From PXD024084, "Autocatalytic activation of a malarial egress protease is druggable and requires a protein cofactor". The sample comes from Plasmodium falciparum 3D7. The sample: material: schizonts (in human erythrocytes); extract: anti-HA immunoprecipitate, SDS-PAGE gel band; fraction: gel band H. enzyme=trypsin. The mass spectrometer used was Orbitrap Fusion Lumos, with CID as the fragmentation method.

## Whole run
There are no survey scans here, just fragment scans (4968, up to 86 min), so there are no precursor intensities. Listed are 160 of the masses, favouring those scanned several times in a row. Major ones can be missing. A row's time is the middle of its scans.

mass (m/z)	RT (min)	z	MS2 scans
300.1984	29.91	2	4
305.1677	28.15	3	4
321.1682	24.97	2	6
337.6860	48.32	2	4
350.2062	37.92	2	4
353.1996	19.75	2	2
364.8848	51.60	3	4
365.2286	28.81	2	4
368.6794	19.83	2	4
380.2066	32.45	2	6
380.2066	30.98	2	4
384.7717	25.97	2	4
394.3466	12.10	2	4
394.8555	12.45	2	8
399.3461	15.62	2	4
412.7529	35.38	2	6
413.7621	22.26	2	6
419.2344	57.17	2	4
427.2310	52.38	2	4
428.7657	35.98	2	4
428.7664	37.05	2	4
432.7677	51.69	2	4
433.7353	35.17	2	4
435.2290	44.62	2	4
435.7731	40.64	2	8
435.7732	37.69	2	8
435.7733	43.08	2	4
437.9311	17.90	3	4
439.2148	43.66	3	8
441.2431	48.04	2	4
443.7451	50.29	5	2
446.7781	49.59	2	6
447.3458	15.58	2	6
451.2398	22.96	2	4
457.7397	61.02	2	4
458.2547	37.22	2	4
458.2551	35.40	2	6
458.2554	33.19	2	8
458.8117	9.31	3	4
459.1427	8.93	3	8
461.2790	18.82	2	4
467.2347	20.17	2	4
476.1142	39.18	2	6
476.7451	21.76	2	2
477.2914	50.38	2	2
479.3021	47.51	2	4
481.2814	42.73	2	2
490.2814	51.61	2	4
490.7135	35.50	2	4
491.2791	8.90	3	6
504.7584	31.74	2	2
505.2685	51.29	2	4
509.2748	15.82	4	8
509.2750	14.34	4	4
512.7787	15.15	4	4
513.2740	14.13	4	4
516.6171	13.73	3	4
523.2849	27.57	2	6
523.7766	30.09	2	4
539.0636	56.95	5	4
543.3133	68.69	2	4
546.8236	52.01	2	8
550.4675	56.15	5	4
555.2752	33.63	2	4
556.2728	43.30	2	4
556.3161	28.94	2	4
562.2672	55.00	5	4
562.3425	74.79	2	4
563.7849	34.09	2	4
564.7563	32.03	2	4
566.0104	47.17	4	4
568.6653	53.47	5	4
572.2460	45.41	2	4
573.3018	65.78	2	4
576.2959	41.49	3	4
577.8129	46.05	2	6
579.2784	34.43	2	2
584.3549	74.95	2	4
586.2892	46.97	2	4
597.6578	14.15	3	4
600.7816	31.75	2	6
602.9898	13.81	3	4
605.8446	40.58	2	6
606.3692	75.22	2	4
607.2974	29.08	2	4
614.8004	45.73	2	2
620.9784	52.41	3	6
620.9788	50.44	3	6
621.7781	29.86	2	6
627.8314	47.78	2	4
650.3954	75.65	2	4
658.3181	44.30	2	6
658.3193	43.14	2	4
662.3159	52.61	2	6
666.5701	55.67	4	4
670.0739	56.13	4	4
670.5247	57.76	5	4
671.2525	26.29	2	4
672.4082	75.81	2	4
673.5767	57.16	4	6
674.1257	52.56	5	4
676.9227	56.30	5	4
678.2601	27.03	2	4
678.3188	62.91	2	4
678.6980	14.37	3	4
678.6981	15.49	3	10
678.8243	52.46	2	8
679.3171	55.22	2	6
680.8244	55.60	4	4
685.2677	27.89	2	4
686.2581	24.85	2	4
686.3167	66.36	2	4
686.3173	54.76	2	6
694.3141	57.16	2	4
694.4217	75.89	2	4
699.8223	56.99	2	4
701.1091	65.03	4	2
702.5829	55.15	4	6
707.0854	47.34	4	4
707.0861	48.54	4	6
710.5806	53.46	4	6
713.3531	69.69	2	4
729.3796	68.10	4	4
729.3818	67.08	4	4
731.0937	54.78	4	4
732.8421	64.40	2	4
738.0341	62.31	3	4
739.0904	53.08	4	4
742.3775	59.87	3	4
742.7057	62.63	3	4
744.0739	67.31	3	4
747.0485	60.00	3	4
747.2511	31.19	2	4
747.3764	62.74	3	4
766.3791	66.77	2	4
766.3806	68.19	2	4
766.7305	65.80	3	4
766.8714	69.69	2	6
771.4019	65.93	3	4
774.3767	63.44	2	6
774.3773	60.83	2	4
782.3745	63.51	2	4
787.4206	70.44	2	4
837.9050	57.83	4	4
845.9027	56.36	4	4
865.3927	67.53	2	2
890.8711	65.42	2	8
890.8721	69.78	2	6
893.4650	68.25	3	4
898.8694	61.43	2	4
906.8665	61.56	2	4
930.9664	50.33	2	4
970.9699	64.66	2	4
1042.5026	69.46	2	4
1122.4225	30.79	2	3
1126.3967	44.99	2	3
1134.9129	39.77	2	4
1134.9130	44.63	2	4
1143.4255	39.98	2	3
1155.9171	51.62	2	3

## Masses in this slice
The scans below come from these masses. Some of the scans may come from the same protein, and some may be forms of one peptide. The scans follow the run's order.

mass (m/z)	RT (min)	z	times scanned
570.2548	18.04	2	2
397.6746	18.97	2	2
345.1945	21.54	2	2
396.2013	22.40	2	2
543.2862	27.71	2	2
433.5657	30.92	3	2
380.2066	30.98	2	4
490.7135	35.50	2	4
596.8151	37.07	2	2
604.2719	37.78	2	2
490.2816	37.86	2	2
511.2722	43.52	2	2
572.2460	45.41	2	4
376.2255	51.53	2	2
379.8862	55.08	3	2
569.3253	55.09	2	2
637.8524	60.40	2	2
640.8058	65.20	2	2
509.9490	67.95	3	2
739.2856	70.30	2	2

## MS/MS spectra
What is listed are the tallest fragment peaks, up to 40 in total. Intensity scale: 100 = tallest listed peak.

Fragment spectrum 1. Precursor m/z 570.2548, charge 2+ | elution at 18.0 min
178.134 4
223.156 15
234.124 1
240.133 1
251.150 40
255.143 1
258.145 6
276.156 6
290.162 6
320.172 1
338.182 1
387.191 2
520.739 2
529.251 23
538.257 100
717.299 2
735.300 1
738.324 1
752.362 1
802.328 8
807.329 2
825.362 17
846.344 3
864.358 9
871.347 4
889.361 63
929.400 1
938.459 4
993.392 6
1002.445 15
What each peak is:
| m/z | ion |
|---|---|
| 276.156 | y2 +EK |
| 802.328 | y6 |
| 889.361 | y7 +S |
| 1002.445 | y8 +L |
| 251.150 | b2 +HL |
| 338.182 | b3 +S |
| 864.358 | b7 |
| 993.392 | b8 +E |
| 258.145 | y2-H2O |
| 387.191 | y3-H2O |
| 825.362 | y7-CH4SO |
| 871.347 | y7-H2O |
| 320.172 | b3-H2O |
| 717.299 | b6-H2O |
| 846.344 | b7-H2O |
| 929.400 | b8-CH4SO |
| 223.156 | a2 |
| 538.257 | prec-CH4SO++ |
Ranking:
#1 HLSSYM(+15.99)EEK | 0.99
From: Exported protein 2 (PF3D7_1471100, Q8IKC8)

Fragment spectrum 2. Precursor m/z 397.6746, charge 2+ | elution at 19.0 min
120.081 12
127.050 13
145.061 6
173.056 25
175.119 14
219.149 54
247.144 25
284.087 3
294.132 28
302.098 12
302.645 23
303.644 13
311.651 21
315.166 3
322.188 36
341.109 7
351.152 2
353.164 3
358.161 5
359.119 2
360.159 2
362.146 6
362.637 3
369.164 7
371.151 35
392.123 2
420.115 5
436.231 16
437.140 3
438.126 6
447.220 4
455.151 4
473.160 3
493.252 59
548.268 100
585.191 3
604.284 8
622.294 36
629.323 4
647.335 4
What each peak is:
| m/z | ion |
|---|---|
| 175.119 | y1 +R |
| 322.188 | y2 +F |
| 436.231 | y3 +N |
| 493.252 | y4 +G |
| 622.294 | y5 +E |
| 311.651 | y5++ |
| 369.164 | y6++ +D |
| 173.056 | b2 +GD |
| 302.098 | b3 +E |
| 359.119 | b4 +G |
| 473.160 | b5 +N |
| 604.284 | y5-H2O |
| 302.645 | y5-H2O++ |
| 360.159 | y6-H2O++ |
| 284.087 | b3-H2O |
| 341.109 | b4-H2O |
| 455.151 | b5-H2O |
| 145.061 | a2 |
| 120.081 | imm(F) |
Ranking:
#1 GDEGNFR | 0.99
From: Serine-repeat antigen protein 6 (SERA6, Q9TY96)

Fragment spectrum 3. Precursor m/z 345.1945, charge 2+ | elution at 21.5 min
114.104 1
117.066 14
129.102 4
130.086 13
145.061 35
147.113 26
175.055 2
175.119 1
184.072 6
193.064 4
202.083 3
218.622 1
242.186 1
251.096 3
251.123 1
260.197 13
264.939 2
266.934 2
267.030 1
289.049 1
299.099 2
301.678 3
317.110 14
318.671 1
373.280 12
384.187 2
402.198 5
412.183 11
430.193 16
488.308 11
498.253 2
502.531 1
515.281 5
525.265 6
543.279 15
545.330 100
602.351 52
What each peak is:
| m/z | ion |
|---|---|
| 147.113 | y1 +K |
| 260.197 | y2 +I |
| 373.280 | y3 +I |
| 488.308 | y4 +D |
| 545.330 | y5 +G |
| 602.351 | y6 +G |
| 301.678 | y6++ |
| 145.061 | b2 +SG |
| 202.083 | b3 +G |
| 317.110 | b4 +D |
| 430.193 | b5 +I |
| 543.279 | b6 +I |
| 129.102 | y1-H2O |
| 130.086 | y1-NH3 |
| 242.186 | y2-H2O |
| 184.072 | b3-H2O |
| 299.099 | b4-H2O |
| 412.183 | b5-H2O |
| 525.265 | b6-H2O |
| 117.066 | a2 |
| 402.198 | a5 |
| 515.281 | a6 |
Ranking:
#1 SGGDIIK | 0.90
From: Ring-infected erythrocyte surface antigen (PF3D7_1149200, Q8IHN1)

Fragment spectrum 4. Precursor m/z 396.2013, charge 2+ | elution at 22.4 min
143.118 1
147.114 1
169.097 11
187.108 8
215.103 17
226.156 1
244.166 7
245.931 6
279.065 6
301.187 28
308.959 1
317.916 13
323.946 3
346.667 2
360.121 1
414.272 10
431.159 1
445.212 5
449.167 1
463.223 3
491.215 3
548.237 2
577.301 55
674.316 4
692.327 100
What each peak is:
| m/z | ion |
|---|---|
| 147.114 | y1 +K |
| 244.166 | y2 +P |
| 301.187 | y3 +G |
| 414.272 | y4 +L |
| 577.301 | y5 +M(+31.99) |
| 692.327 | y6 +D |
| 346.667 | y6++ |
| 215.103 | b2 +VD |
| 491.215 | b4 +M(+31.99)L |
| 548.237 | b5 +G |
| 226.156 | y2-H2O |
| 674.316 | y6-H2O |
| 360.121 | b3-H2O |
| 187.108 | a2 |
| 463.223 | a4 |
| 279.065 | DM(+31.99) internal |
| 449.167 | DM(+31.99)LG internal |
Ranking:
#1 VDM(+31.99)LGPK | 0.90
From: Serine-repeat antigen protein 6 (SERA6, Q9TY96)

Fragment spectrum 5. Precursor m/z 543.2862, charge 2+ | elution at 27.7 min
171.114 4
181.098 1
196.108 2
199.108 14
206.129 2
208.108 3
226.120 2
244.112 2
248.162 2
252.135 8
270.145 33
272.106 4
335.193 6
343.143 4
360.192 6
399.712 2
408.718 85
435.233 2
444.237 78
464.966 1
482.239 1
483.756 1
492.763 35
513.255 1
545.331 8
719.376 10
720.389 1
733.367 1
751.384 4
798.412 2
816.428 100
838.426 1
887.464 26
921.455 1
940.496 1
What each peak is:
| m/z | ion |
|---|---|
| 248.162 | y2 +TK |
| 335.193 | y3 +S |
| 545.331 | y5 +PL |
| 719.376 | y6 +C(+71.04) |
| 360.192 | y6++ |
| 816.428 | y7 +P |
| 408.718 | y7++ |
| 887.464 | y8 +A |
| 444.237 | y8++ |
| 492.763 | y9++ +P |
| 199.108 | b2 +TP |
| 270.145 | b3 +A |
| 751.384 | b7 |
| 798.412 | y7-H2O |
| 399.712 | y7-H2O++ |
| 435.233 | y8-H2O++ |
| 483.756 | y9-H2O++ |
| 181.098 | b2-H2O |
| 252.135 | b3-H2O |
| 733.367 | b7-H2O |
| 921.455 | b9-H2O |
| 171.114 | a2 |
| 244.112 | PC(+71.04)-CO internal |
| 272.106 | PC(+71.04) internal |
| 343.143 | APC(+71.04) internal |
Ranking:
#1 TPAPC(+71.04)PLSTK | 0.90
From: 60S ribosomal protein L7a (PF3D7_1424400, Q8ILL2)

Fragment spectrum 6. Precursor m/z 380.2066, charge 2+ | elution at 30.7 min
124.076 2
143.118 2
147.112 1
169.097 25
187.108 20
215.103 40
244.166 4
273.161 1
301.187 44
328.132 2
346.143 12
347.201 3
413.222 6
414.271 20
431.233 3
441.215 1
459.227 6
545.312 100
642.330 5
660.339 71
Against scan 4, the neutral mass is about 31.99 Da lighter. Recurring here: scan 4's b2, y1, y2, y3 and y4. Moved by the same mass: scan 4's b4 to 459.227, y5 to 545.312, y6 to 660.339.
What each peak is:
| m/z | ion |
|---|---|
| 147.112 | y1 +K |
| 244.166 | y2 +P |
| 301.187 | y3 +G |
| 414.271 | y4 +L |
| 545.312 | y5 +M |
| 273.161 | y5++ |
| 660.339 | y6 +D |
| 215.103 | b2 +VD |
| 346.143 | b3 +M |
| 459.227 | b4 +L |
| 642.330 | y6-H2O |
| 328.132 | b3-H2O |
| 441.215 | b4-H2O |
| 187.108 | a2 |
| 431.233 | a4 |
Ranking:
#1 VDMLGPK | 0.99
From: Serine-repeat antigen protein 6 (SERA6, Q9TY96)

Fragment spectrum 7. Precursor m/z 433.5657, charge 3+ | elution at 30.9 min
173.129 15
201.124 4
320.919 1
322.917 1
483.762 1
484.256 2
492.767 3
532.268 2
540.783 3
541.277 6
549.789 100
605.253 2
What each peak is:
| m/z | ion |
|---|---|
| 492.767 | y8++ |
| 549.789 | y9++ +N |
| 201.124 | b2 +SI |
| 483.762 | y8-H2O++ |
| 484.256 | y8-NH3++ |
| 540.783 | y9-H2O++ |
| 541.277 | y9-NH3++ |
| 173.129 | a2 |
Ranking:
#1 SINQFNHTLPK | 0.60
#2 other | 0.40
From: 60S ribosomal protein L7a (PF3D7_1424400, Q8ILL2), if the peptide is right

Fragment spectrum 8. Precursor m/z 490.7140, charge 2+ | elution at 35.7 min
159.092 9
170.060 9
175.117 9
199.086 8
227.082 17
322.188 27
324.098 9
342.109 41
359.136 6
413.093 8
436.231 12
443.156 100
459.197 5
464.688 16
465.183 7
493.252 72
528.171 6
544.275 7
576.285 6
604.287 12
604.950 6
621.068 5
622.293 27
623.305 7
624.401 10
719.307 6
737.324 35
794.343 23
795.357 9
Against scan 2, this peptide measures about 186.08 Da heavier. Shared peaks include scan 2's y1, y2, y3, y4 and y5. Moved by the same mass: that scan's b2 to 359.136 (b3 here).
What each peak is:
| m/z | ion |
|---|---|
| 175.117 | y1 +R |
| 322.188 | y2 +F |
| 436.231 | y3 +N |
| 493.252 | y4 +G |
| 622.293 | y5 +E |
| 737.324 | y6 +D |
| 794.343 | y7 +G |
| 359.136 | b3 +WGD |
| 604.287 | y5-H2O |
| 719.307 | y6-H2O |
| 159.092 | imm(W) |
Ranking:
#1 WGDEGNFR | 0.99
From: Serine-repeat antigen protein 6 (SERA6, Q9TY96)

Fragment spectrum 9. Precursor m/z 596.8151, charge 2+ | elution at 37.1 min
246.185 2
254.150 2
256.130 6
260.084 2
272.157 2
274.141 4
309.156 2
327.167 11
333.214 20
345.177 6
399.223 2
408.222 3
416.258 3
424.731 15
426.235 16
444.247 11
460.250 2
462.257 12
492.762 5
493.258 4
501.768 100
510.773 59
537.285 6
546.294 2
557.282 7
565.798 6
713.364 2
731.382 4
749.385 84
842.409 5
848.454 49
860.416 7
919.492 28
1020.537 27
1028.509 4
What each peak is:
| m/z | ion |
|---|---|
| 246.185 | y2 +VK |
| 333.214 | y3 +S |
| 462.257 | y4 +E |
| 749.385 | y6 +C(+71.04)L |
| 848.454 | y7 +V |
| 424.731 | y7++ |
| 919.492 | y8 +A |
| 460.250 | y8++ |
| 1020.537 | y9 +T |
| 510.773 | y9++ |
| 546.294 | y10++ +A |
| 274.141 | b3 +TAT |
| 345.177 | b4 +A |
| 444.247 | b5 +V |
| 731.382 | b7 +C(+71.04)L |
| 860.416 | b8 +E |
| 501.768 | y9-H2O++ |
| 537.285 | y10-H2O++ |
| 256.130 | b3-H2O |
| 327.167 | b4-H2O |
| 426.235 | b5-H2O |
| 713.364 | b7-H2O |
| 842.409 | b8-H2O |
| 1028.509 | b10-H2O |
Ranking:
#1 TATAVC(+71.04)LESVK | 0.75
#2 other | 0.25
From: 60S ribosomal protein L7a (PF3D7_1424400, Q8ILL2), if the peptide is right

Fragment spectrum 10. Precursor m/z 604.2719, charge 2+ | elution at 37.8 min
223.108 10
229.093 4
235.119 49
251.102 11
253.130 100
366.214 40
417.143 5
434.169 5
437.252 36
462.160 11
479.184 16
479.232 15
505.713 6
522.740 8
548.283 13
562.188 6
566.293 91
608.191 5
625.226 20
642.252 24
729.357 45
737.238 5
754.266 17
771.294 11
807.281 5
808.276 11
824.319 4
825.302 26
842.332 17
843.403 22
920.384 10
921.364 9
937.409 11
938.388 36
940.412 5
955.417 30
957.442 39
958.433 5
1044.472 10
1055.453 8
What each peak is:
| m/z | ion |
|---|---|
| 253.130 | y2 +PH |
| 366.214 | y3 +I |
| 437.252 | y4 +A |
| 566.293 | y5 +E |
| 729.357 | y6 +Y |
| 843.403 | y7 +N |
| 957.442 | y8 +N |
| 1044.472 | y9 +S |
| 522.740 | y9++ |
| 251.102 | b2 +YS |
| 479.184 | b4 +NN |
| 642.252 | b5 +Y |
| 771.294 | b6 +E |
| 842.332 | b7 +A |
| 955.417 | b8 +I |
| 235.119 | y2-H2O |
| 548.283 | y5-H2O |
| 940.412 | y8-NH3 |
| 462.160 | b4-NH3 |
| 625.226 | b5-NH3 |
| 754.266 | b6-NH3 |
| 824.319 | b7-H2O |
| 825.302 | b7-NH3 |
| 937.409 | b8-H2O |
| 938.388 | b8-NH3 |
| 223.108 | a2 |
| 229.093 | NN internal |
Ranking:
#1 YSNNYEAIPH | 0.99
From: Ring-infected erythrocyte surface antigen (PF3D7_1149200, Q8IHN1)

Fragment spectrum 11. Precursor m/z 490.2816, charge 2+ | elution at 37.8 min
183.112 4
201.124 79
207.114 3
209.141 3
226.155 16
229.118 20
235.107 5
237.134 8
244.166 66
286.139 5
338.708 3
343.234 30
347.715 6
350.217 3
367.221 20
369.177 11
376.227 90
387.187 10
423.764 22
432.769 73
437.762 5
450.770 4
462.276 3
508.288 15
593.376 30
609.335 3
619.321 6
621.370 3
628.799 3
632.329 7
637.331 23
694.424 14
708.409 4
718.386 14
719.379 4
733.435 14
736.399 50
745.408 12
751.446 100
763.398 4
What each peak is:
| m/z | ion |
|---|---|
| 244.166 | y2 +PK |
| 343.234 | y3 +V |
| 593.376 | y5 +IH |
| 694.424 | y6 +T |
| 347.715 | y6++ |
| 751.446 | y7 +G |
| 376.227 | y7++ |
| 432.769 | y8++ +L |
| 229.118 | b2 +DL |
| 286.139 | b3 +G |
| 387.187 | b4 +T |
| 637.331 | b6 +IH |
| 736.399 | b7 +V |
| 226.155 | y2-H2O |
| 338.708 | y6-H2O++ |
| 733.435 | y7-H2O |
| 367.221 | y7-H2O++ |
| 423.764 | y8-H2O++ |
| 369.177 | b4-H2O |
| 619.321 | b6-H2O |
| 718.386 | b7-H2O |
| 201.124 | a2 |
| 609.335 | a6 |
| 209.141 | HV-CO internal |
| 237.134 | HV internal |
| 350.217 | IHV internal |
Ranking:
#1 DLGTIHVPK | 0.99
From: Serine-repeat antigen protein 6 (SERA6, Q9TY96)

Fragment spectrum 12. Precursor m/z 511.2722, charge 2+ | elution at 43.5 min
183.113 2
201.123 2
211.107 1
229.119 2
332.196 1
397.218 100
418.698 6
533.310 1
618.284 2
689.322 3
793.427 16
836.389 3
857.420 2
What each peak is:
| m/z | ion |
|---|---|
| 533.310 | y4 |
| 793.427 | y6 +PY |
| 397.218 | y6++ |
| 229.119 | b2 +EV |
| 211.107 | b2-H2O |
| 857.420 | b7-H2O |
| 201.123 | a2 |
Ranking:
#1 EVPYC(+71.04)IVK | 0.40
#2 other | 0.60
From: 60S ribosomal protein L7a (PF3D7_1424400, Q8ILL2), if the peptide is right

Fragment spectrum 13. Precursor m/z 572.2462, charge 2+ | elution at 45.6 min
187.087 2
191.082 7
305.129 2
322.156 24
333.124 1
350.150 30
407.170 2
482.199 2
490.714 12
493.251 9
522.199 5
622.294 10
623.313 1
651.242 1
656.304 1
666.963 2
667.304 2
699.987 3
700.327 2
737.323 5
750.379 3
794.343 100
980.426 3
Against scan 8, this peptide measures about 163.06 Da heavier. Shared peaks include scan 8's y4, y5, y6 and y7. Moved by the same mass: that scan's b3 to 522.199 (b4 here).
What each peak is:
| m/z | ion |
|---|---|
| 493.251 | y4 |
| 622.294 | y5 +E |
| 737.323 | y6 +D |
| 794.343 | y7 +G |
| 980.426 | y8 +W |
| 490.714 | y8++ |
| 350.150 | b2 +YW |
| 407.170 | b3 +G |
| 522.199 | b4 +D |
| 651.242 | b5 +E |
| 482.199 | y8-NH3++ |
| 322.156 | a2 |
Ranking:
#1 YWGDEGNFR | 0.99
From: Serine-repeat antigen protein 6 (SERA6, Q9TY96)

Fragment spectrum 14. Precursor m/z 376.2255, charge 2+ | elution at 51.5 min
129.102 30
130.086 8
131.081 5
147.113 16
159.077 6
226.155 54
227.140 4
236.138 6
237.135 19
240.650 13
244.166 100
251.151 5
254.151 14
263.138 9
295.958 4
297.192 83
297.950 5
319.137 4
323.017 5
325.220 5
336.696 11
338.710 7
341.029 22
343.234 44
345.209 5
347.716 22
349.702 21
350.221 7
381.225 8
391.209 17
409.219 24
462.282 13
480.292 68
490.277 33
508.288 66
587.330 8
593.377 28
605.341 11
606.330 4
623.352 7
Compared with scan 11, this peptide measures about 228.11 Da lighter. The peaks in common include scan 11's y2, y3, y5 and y6++. Shifted by that mass: that scan's b4 to 159.077 (b2 here), b6 to 409.219 (b4 here), b7 to 508.288 (b5 here).
What each peak is:
| m/z | ion |
|---|---|
| 147.113 | y1 +K |
| 244.166 | y2 +P |
| 343.234 | y3 +V |
| 480.292 | y4 +H |
| 240.650 | y4++ |
| 593.377 | y5 +I |
| 297.192 | y5++ |
| 347.716 | y6++ +T |
| 159.077 | b2 +GT |
| 409.219 | b4 +IH |
| 508.288 | b5 +V |
| 605.341 | b6 +P |
| 129.102 | y1-H2O |
| 130.086 | y1-NH3 |
| 226.155 | y2-H2O |
| 227.140 | y2-NH3 |
| 462.282 | y4-H2O |
| 338.710 | y6-H2O++ |
| 254.151 | b3-H2O |
| 391.209 | b4-H2O |
| 490.277 | b5-H2O |
| 587.330 | b6-H2O |
| 131.081 | a2 |
| 381.225 | a4 |
| 237.135 | HV internal |
| 251.151 | IH internal |
| 350.221 | IHV internal |
Ranking:
#1 GTIHVPK | 0.99
From: Serine-repeat antigen protein 6 (SERA6, Q9TY96)

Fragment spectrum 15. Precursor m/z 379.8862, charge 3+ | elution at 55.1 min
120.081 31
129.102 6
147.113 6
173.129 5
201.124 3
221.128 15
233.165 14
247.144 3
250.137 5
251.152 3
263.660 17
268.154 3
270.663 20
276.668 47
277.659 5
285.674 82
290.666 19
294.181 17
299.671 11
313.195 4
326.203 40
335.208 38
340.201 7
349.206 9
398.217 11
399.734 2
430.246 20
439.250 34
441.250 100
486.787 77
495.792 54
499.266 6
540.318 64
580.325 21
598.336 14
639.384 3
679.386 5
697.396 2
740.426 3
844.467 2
What each peak is:
| m/z | ion |
|---|---|
| 147.113 | y1 +K |
| 294.181 | y2 +F |
| 441.250 | y3 +F |
| 221.128 | y3++ |
| 540.318 | y4 +V |
| 270.663 | y4++ |
| 639.384 | y5 +V |
| 439.250 | y7++ +HT |
| 495.792 | y8++ +I |
| 398.217 | b3 +FIH |
| 499.266 | b4 +T |
| 250.137 | b4++ |
| 598.336 | b5 +V |
| 299.671 | b5++ |
| 697.396 | b6 +V |
| 349.206 | b6++ |
| 844.467 | b7 +F |
| 129.102 | y1-H2O |
| 430.246 | y7-H2O++ |
| 486.787 | y8-H2O++ |
| 580.325 | b5-H2O |
| 290.666 | b5-H2O++ |
| 679.386 | b6-H2O |
| 340.201 | b6-H2O++ |
| 233.165 | a2 |
| 173.129 | TV-CO internal |
| 201.124 | TV internal |
| 247.144 | VF internal |
| 251.152 | IH internal |
| 120.081 | imm(F) |
Ranking:
#1 FIHTVVFFK | 0.99
From: Serine-repeat antigen protein 6 (SERA6, Q9TY96)

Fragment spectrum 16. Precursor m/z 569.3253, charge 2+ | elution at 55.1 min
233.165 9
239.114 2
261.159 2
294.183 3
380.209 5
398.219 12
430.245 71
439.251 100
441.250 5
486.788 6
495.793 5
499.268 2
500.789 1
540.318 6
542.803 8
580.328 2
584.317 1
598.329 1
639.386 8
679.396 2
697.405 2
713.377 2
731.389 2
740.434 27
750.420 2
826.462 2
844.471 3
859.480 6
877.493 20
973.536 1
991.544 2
Same neutral mass as scan 15, in a different charge state and at about the same time. The peaks in common include scan 15's b6, b7, y2, y3, y4, y5, y7++ and y8++.
What each peak is:
| m/z | ion |
|---|---|
| 294.183 | y2 +FK |
| 441.250 | y3 +F |
| 540.318 | y4 +V |
| 639.386 | y5 +V |
| 740.434 | y6 +T |
| 877.493 | y7 +H |
| 439.251 | y7++ |
| 495.793 | y8++ +I |
| 261.159 | b2 +FI |
| 398.219 | b3 +H |
| 499.268 | b4 +T |
| 598.329 | b5 +V |
| 697.405 | b6 +V |
| 844.471 | b7 +F |
| 991.544 | b8 +F |
| 859.480 | y7-H2O |
| 430.245 | y7-H2O++ |
| 486.788 | y8-H2O++ |
| 380.209 | b3-H2O |
| 580.328 | b5-H2O |
| 679.396 | b6-H2O |
| 826.462 | b7-H2O |
| 973.536 | b8-H2O |
| 233.165 | a2 |
| 239.114 | HT internal |
Ranking:
#1 FIHTVVFFK | 0.99
From: Serine-repeat antigen protein 6 (SERA6, Q9TY96)

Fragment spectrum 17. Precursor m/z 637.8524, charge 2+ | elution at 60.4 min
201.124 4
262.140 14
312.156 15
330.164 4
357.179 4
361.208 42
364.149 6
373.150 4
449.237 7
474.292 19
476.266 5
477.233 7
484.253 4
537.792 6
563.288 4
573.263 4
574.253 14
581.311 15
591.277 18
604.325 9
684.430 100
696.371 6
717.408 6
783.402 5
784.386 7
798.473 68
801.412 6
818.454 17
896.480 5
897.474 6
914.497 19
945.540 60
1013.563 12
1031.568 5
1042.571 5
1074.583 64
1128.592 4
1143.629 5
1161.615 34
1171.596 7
What each peak is:
| m/z | ion |
|---|---|
| 262.140 | y2 +DK |
| 361.208 | y3 +V |
| 474.292 | y4 +I |
| 684.430 | y6 +PL |
| 798.473 | y7 +N |
| 945.540 | y8 +F |
| 1074.583 | y9 +E |
| 537.792 | y9++ |
| 1161.615 | y10 +S |
| 581.311 | y10++ |
| 201.124 | b2 +IS |
| 330.164 | b3 +E |
| 477.233 | b4 +F |
| 591.277 | b5 +N |
| 801.412 | b7 +PL |
| 914.497 | b8 +I |
| 1013.563 | b9 +V |
| 1128.592 | b10 +D |
| 312.156 | b3-H2O |
| 573.263 | b5-H2O |
| 574.253 | b5-NH3 |
| 783.402 | b7-H2O |
| 784.386 | b7-NH3 |
| 896.480 | b8-H2O |
| 897.474 | b8-NH3 |
| 449.237 | a4 |
| 364.149 | SEF internal |
Ranking:
#1 ISEFNPLIVDK | 0.99
From: Ring-infected erythrocyte surface antigen (PF3D7_0102200, Q8I0U6)

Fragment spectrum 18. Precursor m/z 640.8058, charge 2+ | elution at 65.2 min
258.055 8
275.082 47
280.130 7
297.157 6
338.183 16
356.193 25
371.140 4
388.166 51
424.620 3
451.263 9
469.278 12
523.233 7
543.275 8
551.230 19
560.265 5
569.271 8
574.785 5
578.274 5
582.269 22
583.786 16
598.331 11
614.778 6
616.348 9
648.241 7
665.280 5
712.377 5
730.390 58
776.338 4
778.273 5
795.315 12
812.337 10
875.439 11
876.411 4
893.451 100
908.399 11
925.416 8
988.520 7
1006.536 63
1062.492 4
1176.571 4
What each peak is:
| m/z | ion |
|---|---|
| 356.193 | y3 +HTV |
| 469.278 | y4 +I |
| 616.348 | y5 +F |
| 730.390 | y6 +N |
| 893.451 | y7 +Y |
| 1006.536 | y8 +L |
| 583.786 | y9++ +C(+57.02) |
| 275.082 | b2 +NC(+57.02) |
| 388.166 | b3 +L |
| 551.230 | b4 +Y |
| 665.280 | b5 +N |
| 812.337 | b6 +F |
| 925.416 | b7 +I |
| 1062.492 | b8 +H |
| 582.269 | b9++ +T |
| 338.183 | y3-H2O |
| 451.263 | y4-H2O |
| 598.331 | y5-H2O |
| 712.377 | y6-H2O |
| 875.439 | y7-H2O |
| 988.520 | y8-H2O |
| 574.785 | y9-H2O++ |
| 258.055 | b2-NH3 |
| 371.140 | b3-NH3 |
| 648.241 | b5-NH3 |
| 795.315 | b6-NH3 |
| 908.399 | b7-NH3 |
| 523.233 | b8-NH3++ |
Ranking:
#1 NC(+57.02)LYNFIHTV | 0.99
From: Serine-repeat antigen protein 6 (SERA6, Q9TY96)

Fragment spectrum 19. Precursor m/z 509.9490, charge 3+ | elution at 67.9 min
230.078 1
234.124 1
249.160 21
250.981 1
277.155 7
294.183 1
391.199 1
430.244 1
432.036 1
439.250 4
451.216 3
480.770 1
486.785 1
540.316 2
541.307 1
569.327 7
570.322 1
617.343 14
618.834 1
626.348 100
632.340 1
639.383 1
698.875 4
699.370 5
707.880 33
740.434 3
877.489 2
Against scan 15, this peptide measures about 390.19 Da heavier. Shared peaks include scan 15's y2, y4, y5 and y7++.
What each peak is:
| m/z | ion |
|---|---|
| 294.183 | y2 +FK |
| 540.316 | y4 +VF |
| 639.383 | y5 +V |
| 740.434 | y6 +T |
| 877.489 | y7 +H |
| 439.250 | y7++ |
| 569.327 | y9++ +FI |
| 626.348 | y10++ +N |
| 707.880 | y11++ +Y |
| 277.155 | b2 +LY |
| 391.199 | b3 +N |
| 430.244 | y7-H2O++ |
| 486.785 | y8-H2O++ |
| 617.343 | y10-H2O++ |
| 698.875 | y11-H2O++ |
| 699.370 | y11-NH3++ |
| 249.160 | a2 |
Ranking:
#1 LYNFIHTVVFFK | 0.99
From: Serine-repeat antigen protein 6 (SERA6, Q9TY96)

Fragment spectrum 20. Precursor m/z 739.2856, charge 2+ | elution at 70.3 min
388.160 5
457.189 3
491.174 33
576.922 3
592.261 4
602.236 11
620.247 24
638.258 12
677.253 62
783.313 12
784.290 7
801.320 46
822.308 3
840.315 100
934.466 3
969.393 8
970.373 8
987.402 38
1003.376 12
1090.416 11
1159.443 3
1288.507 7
What each peak is:
| m/z | ion |
|---|---|
| 491.174 | y5 |
| 677.253 | y6 +W |
| 840.315 | y7 +Y |
| 1003.376 | y8 +Y |
| 1090.416 | y9 +S |
| 388.160 | b3 +NSW |
| 638.258 | b5 +SY |
| 801.320 | b6 +Y |
| 987.402 | b7 +W |
| 1159.443 | b9 +GD |
| 1288.507 | b10 +E |
| 822.308 | y7-H2O |
| 457.189 | b4-H2O |
| 620.247 | b5-H2O |
| 783.313 | b6-H2O |
| 784.290 | b6-NH3 |
| 969.393 | b7-H2O |
| 970.373 | b7-NH3 |
Ranking:
#1 NSWSYYWGDEGN | 0.99
From: Serine-repeat antigen protein 6 (SERA6, Q9TY96)

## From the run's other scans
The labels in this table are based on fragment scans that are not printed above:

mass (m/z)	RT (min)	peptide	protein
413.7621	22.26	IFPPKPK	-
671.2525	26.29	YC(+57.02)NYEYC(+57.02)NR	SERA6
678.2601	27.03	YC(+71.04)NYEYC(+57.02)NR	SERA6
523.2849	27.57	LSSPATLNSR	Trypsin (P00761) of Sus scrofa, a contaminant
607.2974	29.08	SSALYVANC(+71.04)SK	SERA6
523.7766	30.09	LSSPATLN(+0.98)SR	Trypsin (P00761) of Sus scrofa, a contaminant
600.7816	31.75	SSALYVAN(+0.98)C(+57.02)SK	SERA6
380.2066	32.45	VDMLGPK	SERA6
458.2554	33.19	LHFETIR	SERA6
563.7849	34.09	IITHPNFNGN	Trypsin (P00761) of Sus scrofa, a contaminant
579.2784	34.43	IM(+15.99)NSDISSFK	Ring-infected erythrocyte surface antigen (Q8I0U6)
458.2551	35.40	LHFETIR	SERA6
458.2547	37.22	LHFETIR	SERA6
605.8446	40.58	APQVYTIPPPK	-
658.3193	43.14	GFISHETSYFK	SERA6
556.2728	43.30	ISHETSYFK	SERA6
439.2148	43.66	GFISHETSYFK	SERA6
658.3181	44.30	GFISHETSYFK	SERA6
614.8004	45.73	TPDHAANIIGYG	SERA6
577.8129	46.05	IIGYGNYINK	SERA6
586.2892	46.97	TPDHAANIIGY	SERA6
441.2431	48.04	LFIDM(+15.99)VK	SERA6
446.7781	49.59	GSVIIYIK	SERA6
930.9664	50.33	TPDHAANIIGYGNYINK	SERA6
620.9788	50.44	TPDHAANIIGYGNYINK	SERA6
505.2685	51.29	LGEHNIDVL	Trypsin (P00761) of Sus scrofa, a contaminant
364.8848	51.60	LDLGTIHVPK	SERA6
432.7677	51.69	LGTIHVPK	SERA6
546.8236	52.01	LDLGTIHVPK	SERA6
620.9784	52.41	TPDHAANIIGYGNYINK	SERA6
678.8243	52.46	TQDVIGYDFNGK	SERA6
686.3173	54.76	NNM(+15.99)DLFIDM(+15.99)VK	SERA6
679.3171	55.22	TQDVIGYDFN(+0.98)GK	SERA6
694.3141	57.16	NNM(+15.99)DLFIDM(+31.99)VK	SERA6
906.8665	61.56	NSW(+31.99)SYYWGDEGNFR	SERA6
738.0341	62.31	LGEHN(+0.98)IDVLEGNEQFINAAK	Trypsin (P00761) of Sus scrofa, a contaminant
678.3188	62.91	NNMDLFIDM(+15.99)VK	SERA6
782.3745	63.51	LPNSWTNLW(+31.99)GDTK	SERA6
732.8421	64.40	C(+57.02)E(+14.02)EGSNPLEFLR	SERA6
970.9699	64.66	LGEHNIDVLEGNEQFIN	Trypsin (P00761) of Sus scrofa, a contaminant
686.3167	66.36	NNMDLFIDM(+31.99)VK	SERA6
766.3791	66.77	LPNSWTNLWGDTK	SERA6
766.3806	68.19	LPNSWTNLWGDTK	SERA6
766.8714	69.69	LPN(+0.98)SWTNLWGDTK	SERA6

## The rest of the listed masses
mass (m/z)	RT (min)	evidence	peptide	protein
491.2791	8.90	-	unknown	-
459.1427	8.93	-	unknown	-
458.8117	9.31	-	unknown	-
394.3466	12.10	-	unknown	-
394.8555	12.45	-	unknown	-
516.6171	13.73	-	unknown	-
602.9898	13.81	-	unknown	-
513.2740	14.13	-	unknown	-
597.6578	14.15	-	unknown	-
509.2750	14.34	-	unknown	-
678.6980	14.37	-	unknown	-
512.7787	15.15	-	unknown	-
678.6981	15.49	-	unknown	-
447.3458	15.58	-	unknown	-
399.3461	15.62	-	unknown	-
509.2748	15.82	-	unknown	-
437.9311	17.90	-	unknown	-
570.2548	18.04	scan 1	HLSSYM(+15.99)EEK	Exported protein 2 (Q8IKC8)
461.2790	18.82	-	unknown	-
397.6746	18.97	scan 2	GDEGNFR	SERA6
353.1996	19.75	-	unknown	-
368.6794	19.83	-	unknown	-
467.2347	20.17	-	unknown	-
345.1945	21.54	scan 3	SGGDIIK	Ring-infected erythrocyte surface antigen (Q8IHN1)
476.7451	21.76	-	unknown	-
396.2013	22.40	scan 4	VDM(+31.99)LGPK	SERA6
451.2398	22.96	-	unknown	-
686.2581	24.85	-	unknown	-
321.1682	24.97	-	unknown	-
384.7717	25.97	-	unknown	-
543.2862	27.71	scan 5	TPAPC(+71.04)PLSTK	60S ribosomal protein L7a (Q8ILL2)
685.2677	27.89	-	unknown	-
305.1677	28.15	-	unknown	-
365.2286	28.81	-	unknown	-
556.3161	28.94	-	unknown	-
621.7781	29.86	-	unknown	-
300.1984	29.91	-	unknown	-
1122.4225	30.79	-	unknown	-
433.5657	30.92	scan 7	SINQFNHTLPK (uncertain)	60S ribosomal protein L7a (Q8ILL2), if the peptide is right
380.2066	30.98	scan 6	VDMLGPK	SERA6
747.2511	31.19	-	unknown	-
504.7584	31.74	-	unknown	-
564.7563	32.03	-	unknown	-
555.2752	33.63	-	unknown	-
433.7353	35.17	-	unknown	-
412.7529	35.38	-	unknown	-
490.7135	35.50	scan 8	WGDEGNFR	SERA6
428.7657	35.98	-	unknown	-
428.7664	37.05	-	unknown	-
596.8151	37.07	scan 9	TATAVC(+71.04)LESVK (uncertain)	60S ribosomal protein L7a (Q8ILL2), if the peptide is right
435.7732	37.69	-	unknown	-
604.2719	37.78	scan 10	YSNNYEAIPH	Ring-infected erythrocyte surface antigen (Q8IHN1)
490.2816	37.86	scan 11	DLGTIHVPK	SERA6
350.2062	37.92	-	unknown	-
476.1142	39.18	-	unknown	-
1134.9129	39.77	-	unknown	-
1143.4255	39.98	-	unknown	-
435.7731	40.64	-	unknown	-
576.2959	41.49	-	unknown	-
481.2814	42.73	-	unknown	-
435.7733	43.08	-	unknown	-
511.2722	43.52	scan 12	EVPYC(+71.04)IVK (only a guess)	60S ribosomal protein L7a (Q8ILL2), if the peptide is right
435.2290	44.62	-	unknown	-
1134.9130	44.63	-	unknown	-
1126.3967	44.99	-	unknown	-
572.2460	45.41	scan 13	YWGDEGNFR	SERA6
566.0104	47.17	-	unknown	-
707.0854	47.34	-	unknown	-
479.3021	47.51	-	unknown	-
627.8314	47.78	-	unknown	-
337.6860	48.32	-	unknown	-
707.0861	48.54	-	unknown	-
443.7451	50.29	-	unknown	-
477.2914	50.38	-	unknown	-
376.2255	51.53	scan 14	GTIHVPK	SERA6
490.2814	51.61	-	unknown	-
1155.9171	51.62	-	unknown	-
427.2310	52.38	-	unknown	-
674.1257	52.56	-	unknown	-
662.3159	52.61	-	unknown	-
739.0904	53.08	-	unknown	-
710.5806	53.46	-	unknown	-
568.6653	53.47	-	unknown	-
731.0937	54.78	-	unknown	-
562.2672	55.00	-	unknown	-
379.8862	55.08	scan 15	FIHTVVFFK	SERA6
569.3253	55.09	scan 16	FIHTVVFFK	SERA6
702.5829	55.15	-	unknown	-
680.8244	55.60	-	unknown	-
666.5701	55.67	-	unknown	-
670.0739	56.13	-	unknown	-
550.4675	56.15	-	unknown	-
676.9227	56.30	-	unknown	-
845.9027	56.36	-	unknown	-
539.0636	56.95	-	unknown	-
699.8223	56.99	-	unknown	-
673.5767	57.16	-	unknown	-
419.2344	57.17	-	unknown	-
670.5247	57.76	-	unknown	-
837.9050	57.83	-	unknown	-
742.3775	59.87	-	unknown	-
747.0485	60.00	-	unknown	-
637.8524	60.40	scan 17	ISEFNPLIVDK	Ring-infected erythrocyte surface antigen (Q8I0U6)
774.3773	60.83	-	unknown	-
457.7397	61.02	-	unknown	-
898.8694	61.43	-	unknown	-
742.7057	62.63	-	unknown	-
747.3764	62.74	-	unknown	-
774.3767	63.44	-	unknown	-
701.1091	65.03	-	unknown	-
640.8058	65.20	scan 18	NC(+57.02)LYNFIHTV	SERA6
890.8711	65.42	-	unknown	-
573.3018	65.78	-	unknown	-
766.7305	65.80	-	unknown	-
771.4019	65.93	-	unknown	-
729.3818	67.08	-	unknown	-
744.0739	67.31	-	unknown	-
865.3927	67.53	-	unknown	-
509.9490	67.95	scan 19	LYNFIHTVVFFK	SERA6
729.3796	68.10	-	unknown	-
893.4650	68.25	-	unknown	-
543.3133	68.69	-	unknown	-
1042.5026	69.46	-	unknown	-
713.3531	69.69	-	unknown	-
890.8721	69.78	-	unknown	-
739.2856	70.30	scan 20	NSWSYYWGDEGN	SERA6
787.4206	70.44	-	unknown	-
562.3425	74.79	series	likely a PEG-type polymer or detergent, in a series 44.026 Da apart in neutral mass	-
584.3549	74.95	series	likely a PEG-type polymer or detergent, in a series 44.026 Da apart in neutral mass	-
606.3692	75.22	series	likely a PEG-type polymer or detergent, in a series 44.026 Da apart in neutral mass	-
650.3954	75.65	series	likely a PEG-type polymer or detergent, in a series 44.026 Da apart in neutral mass	-
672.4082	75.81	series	likely a PEG-type polymer or detergent, in a series 44.026 Da apart in neutral mass	-
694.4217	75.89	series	likely a PEG-type polymer or detergent, in a series 44.026 Da apart in neutral mass	-

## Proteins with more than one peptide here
- Scans 2, 4, 6, 8, 11, 13, 14, 15, 16, 18, 19 and 20: 10 peptides of Serine-repeat antigen protein 6 (SERA6, Q9TY96). These scans cover residues 835-869 and 871-879 of its 1031 residues.
- Scans 3 and 10: 2 peptides of Ring-infected erythrocyte surface antigen (PF3D7_1149200, Q8IHN1). These scans cover residues 148-157 and 183-189 of its 1090 residues.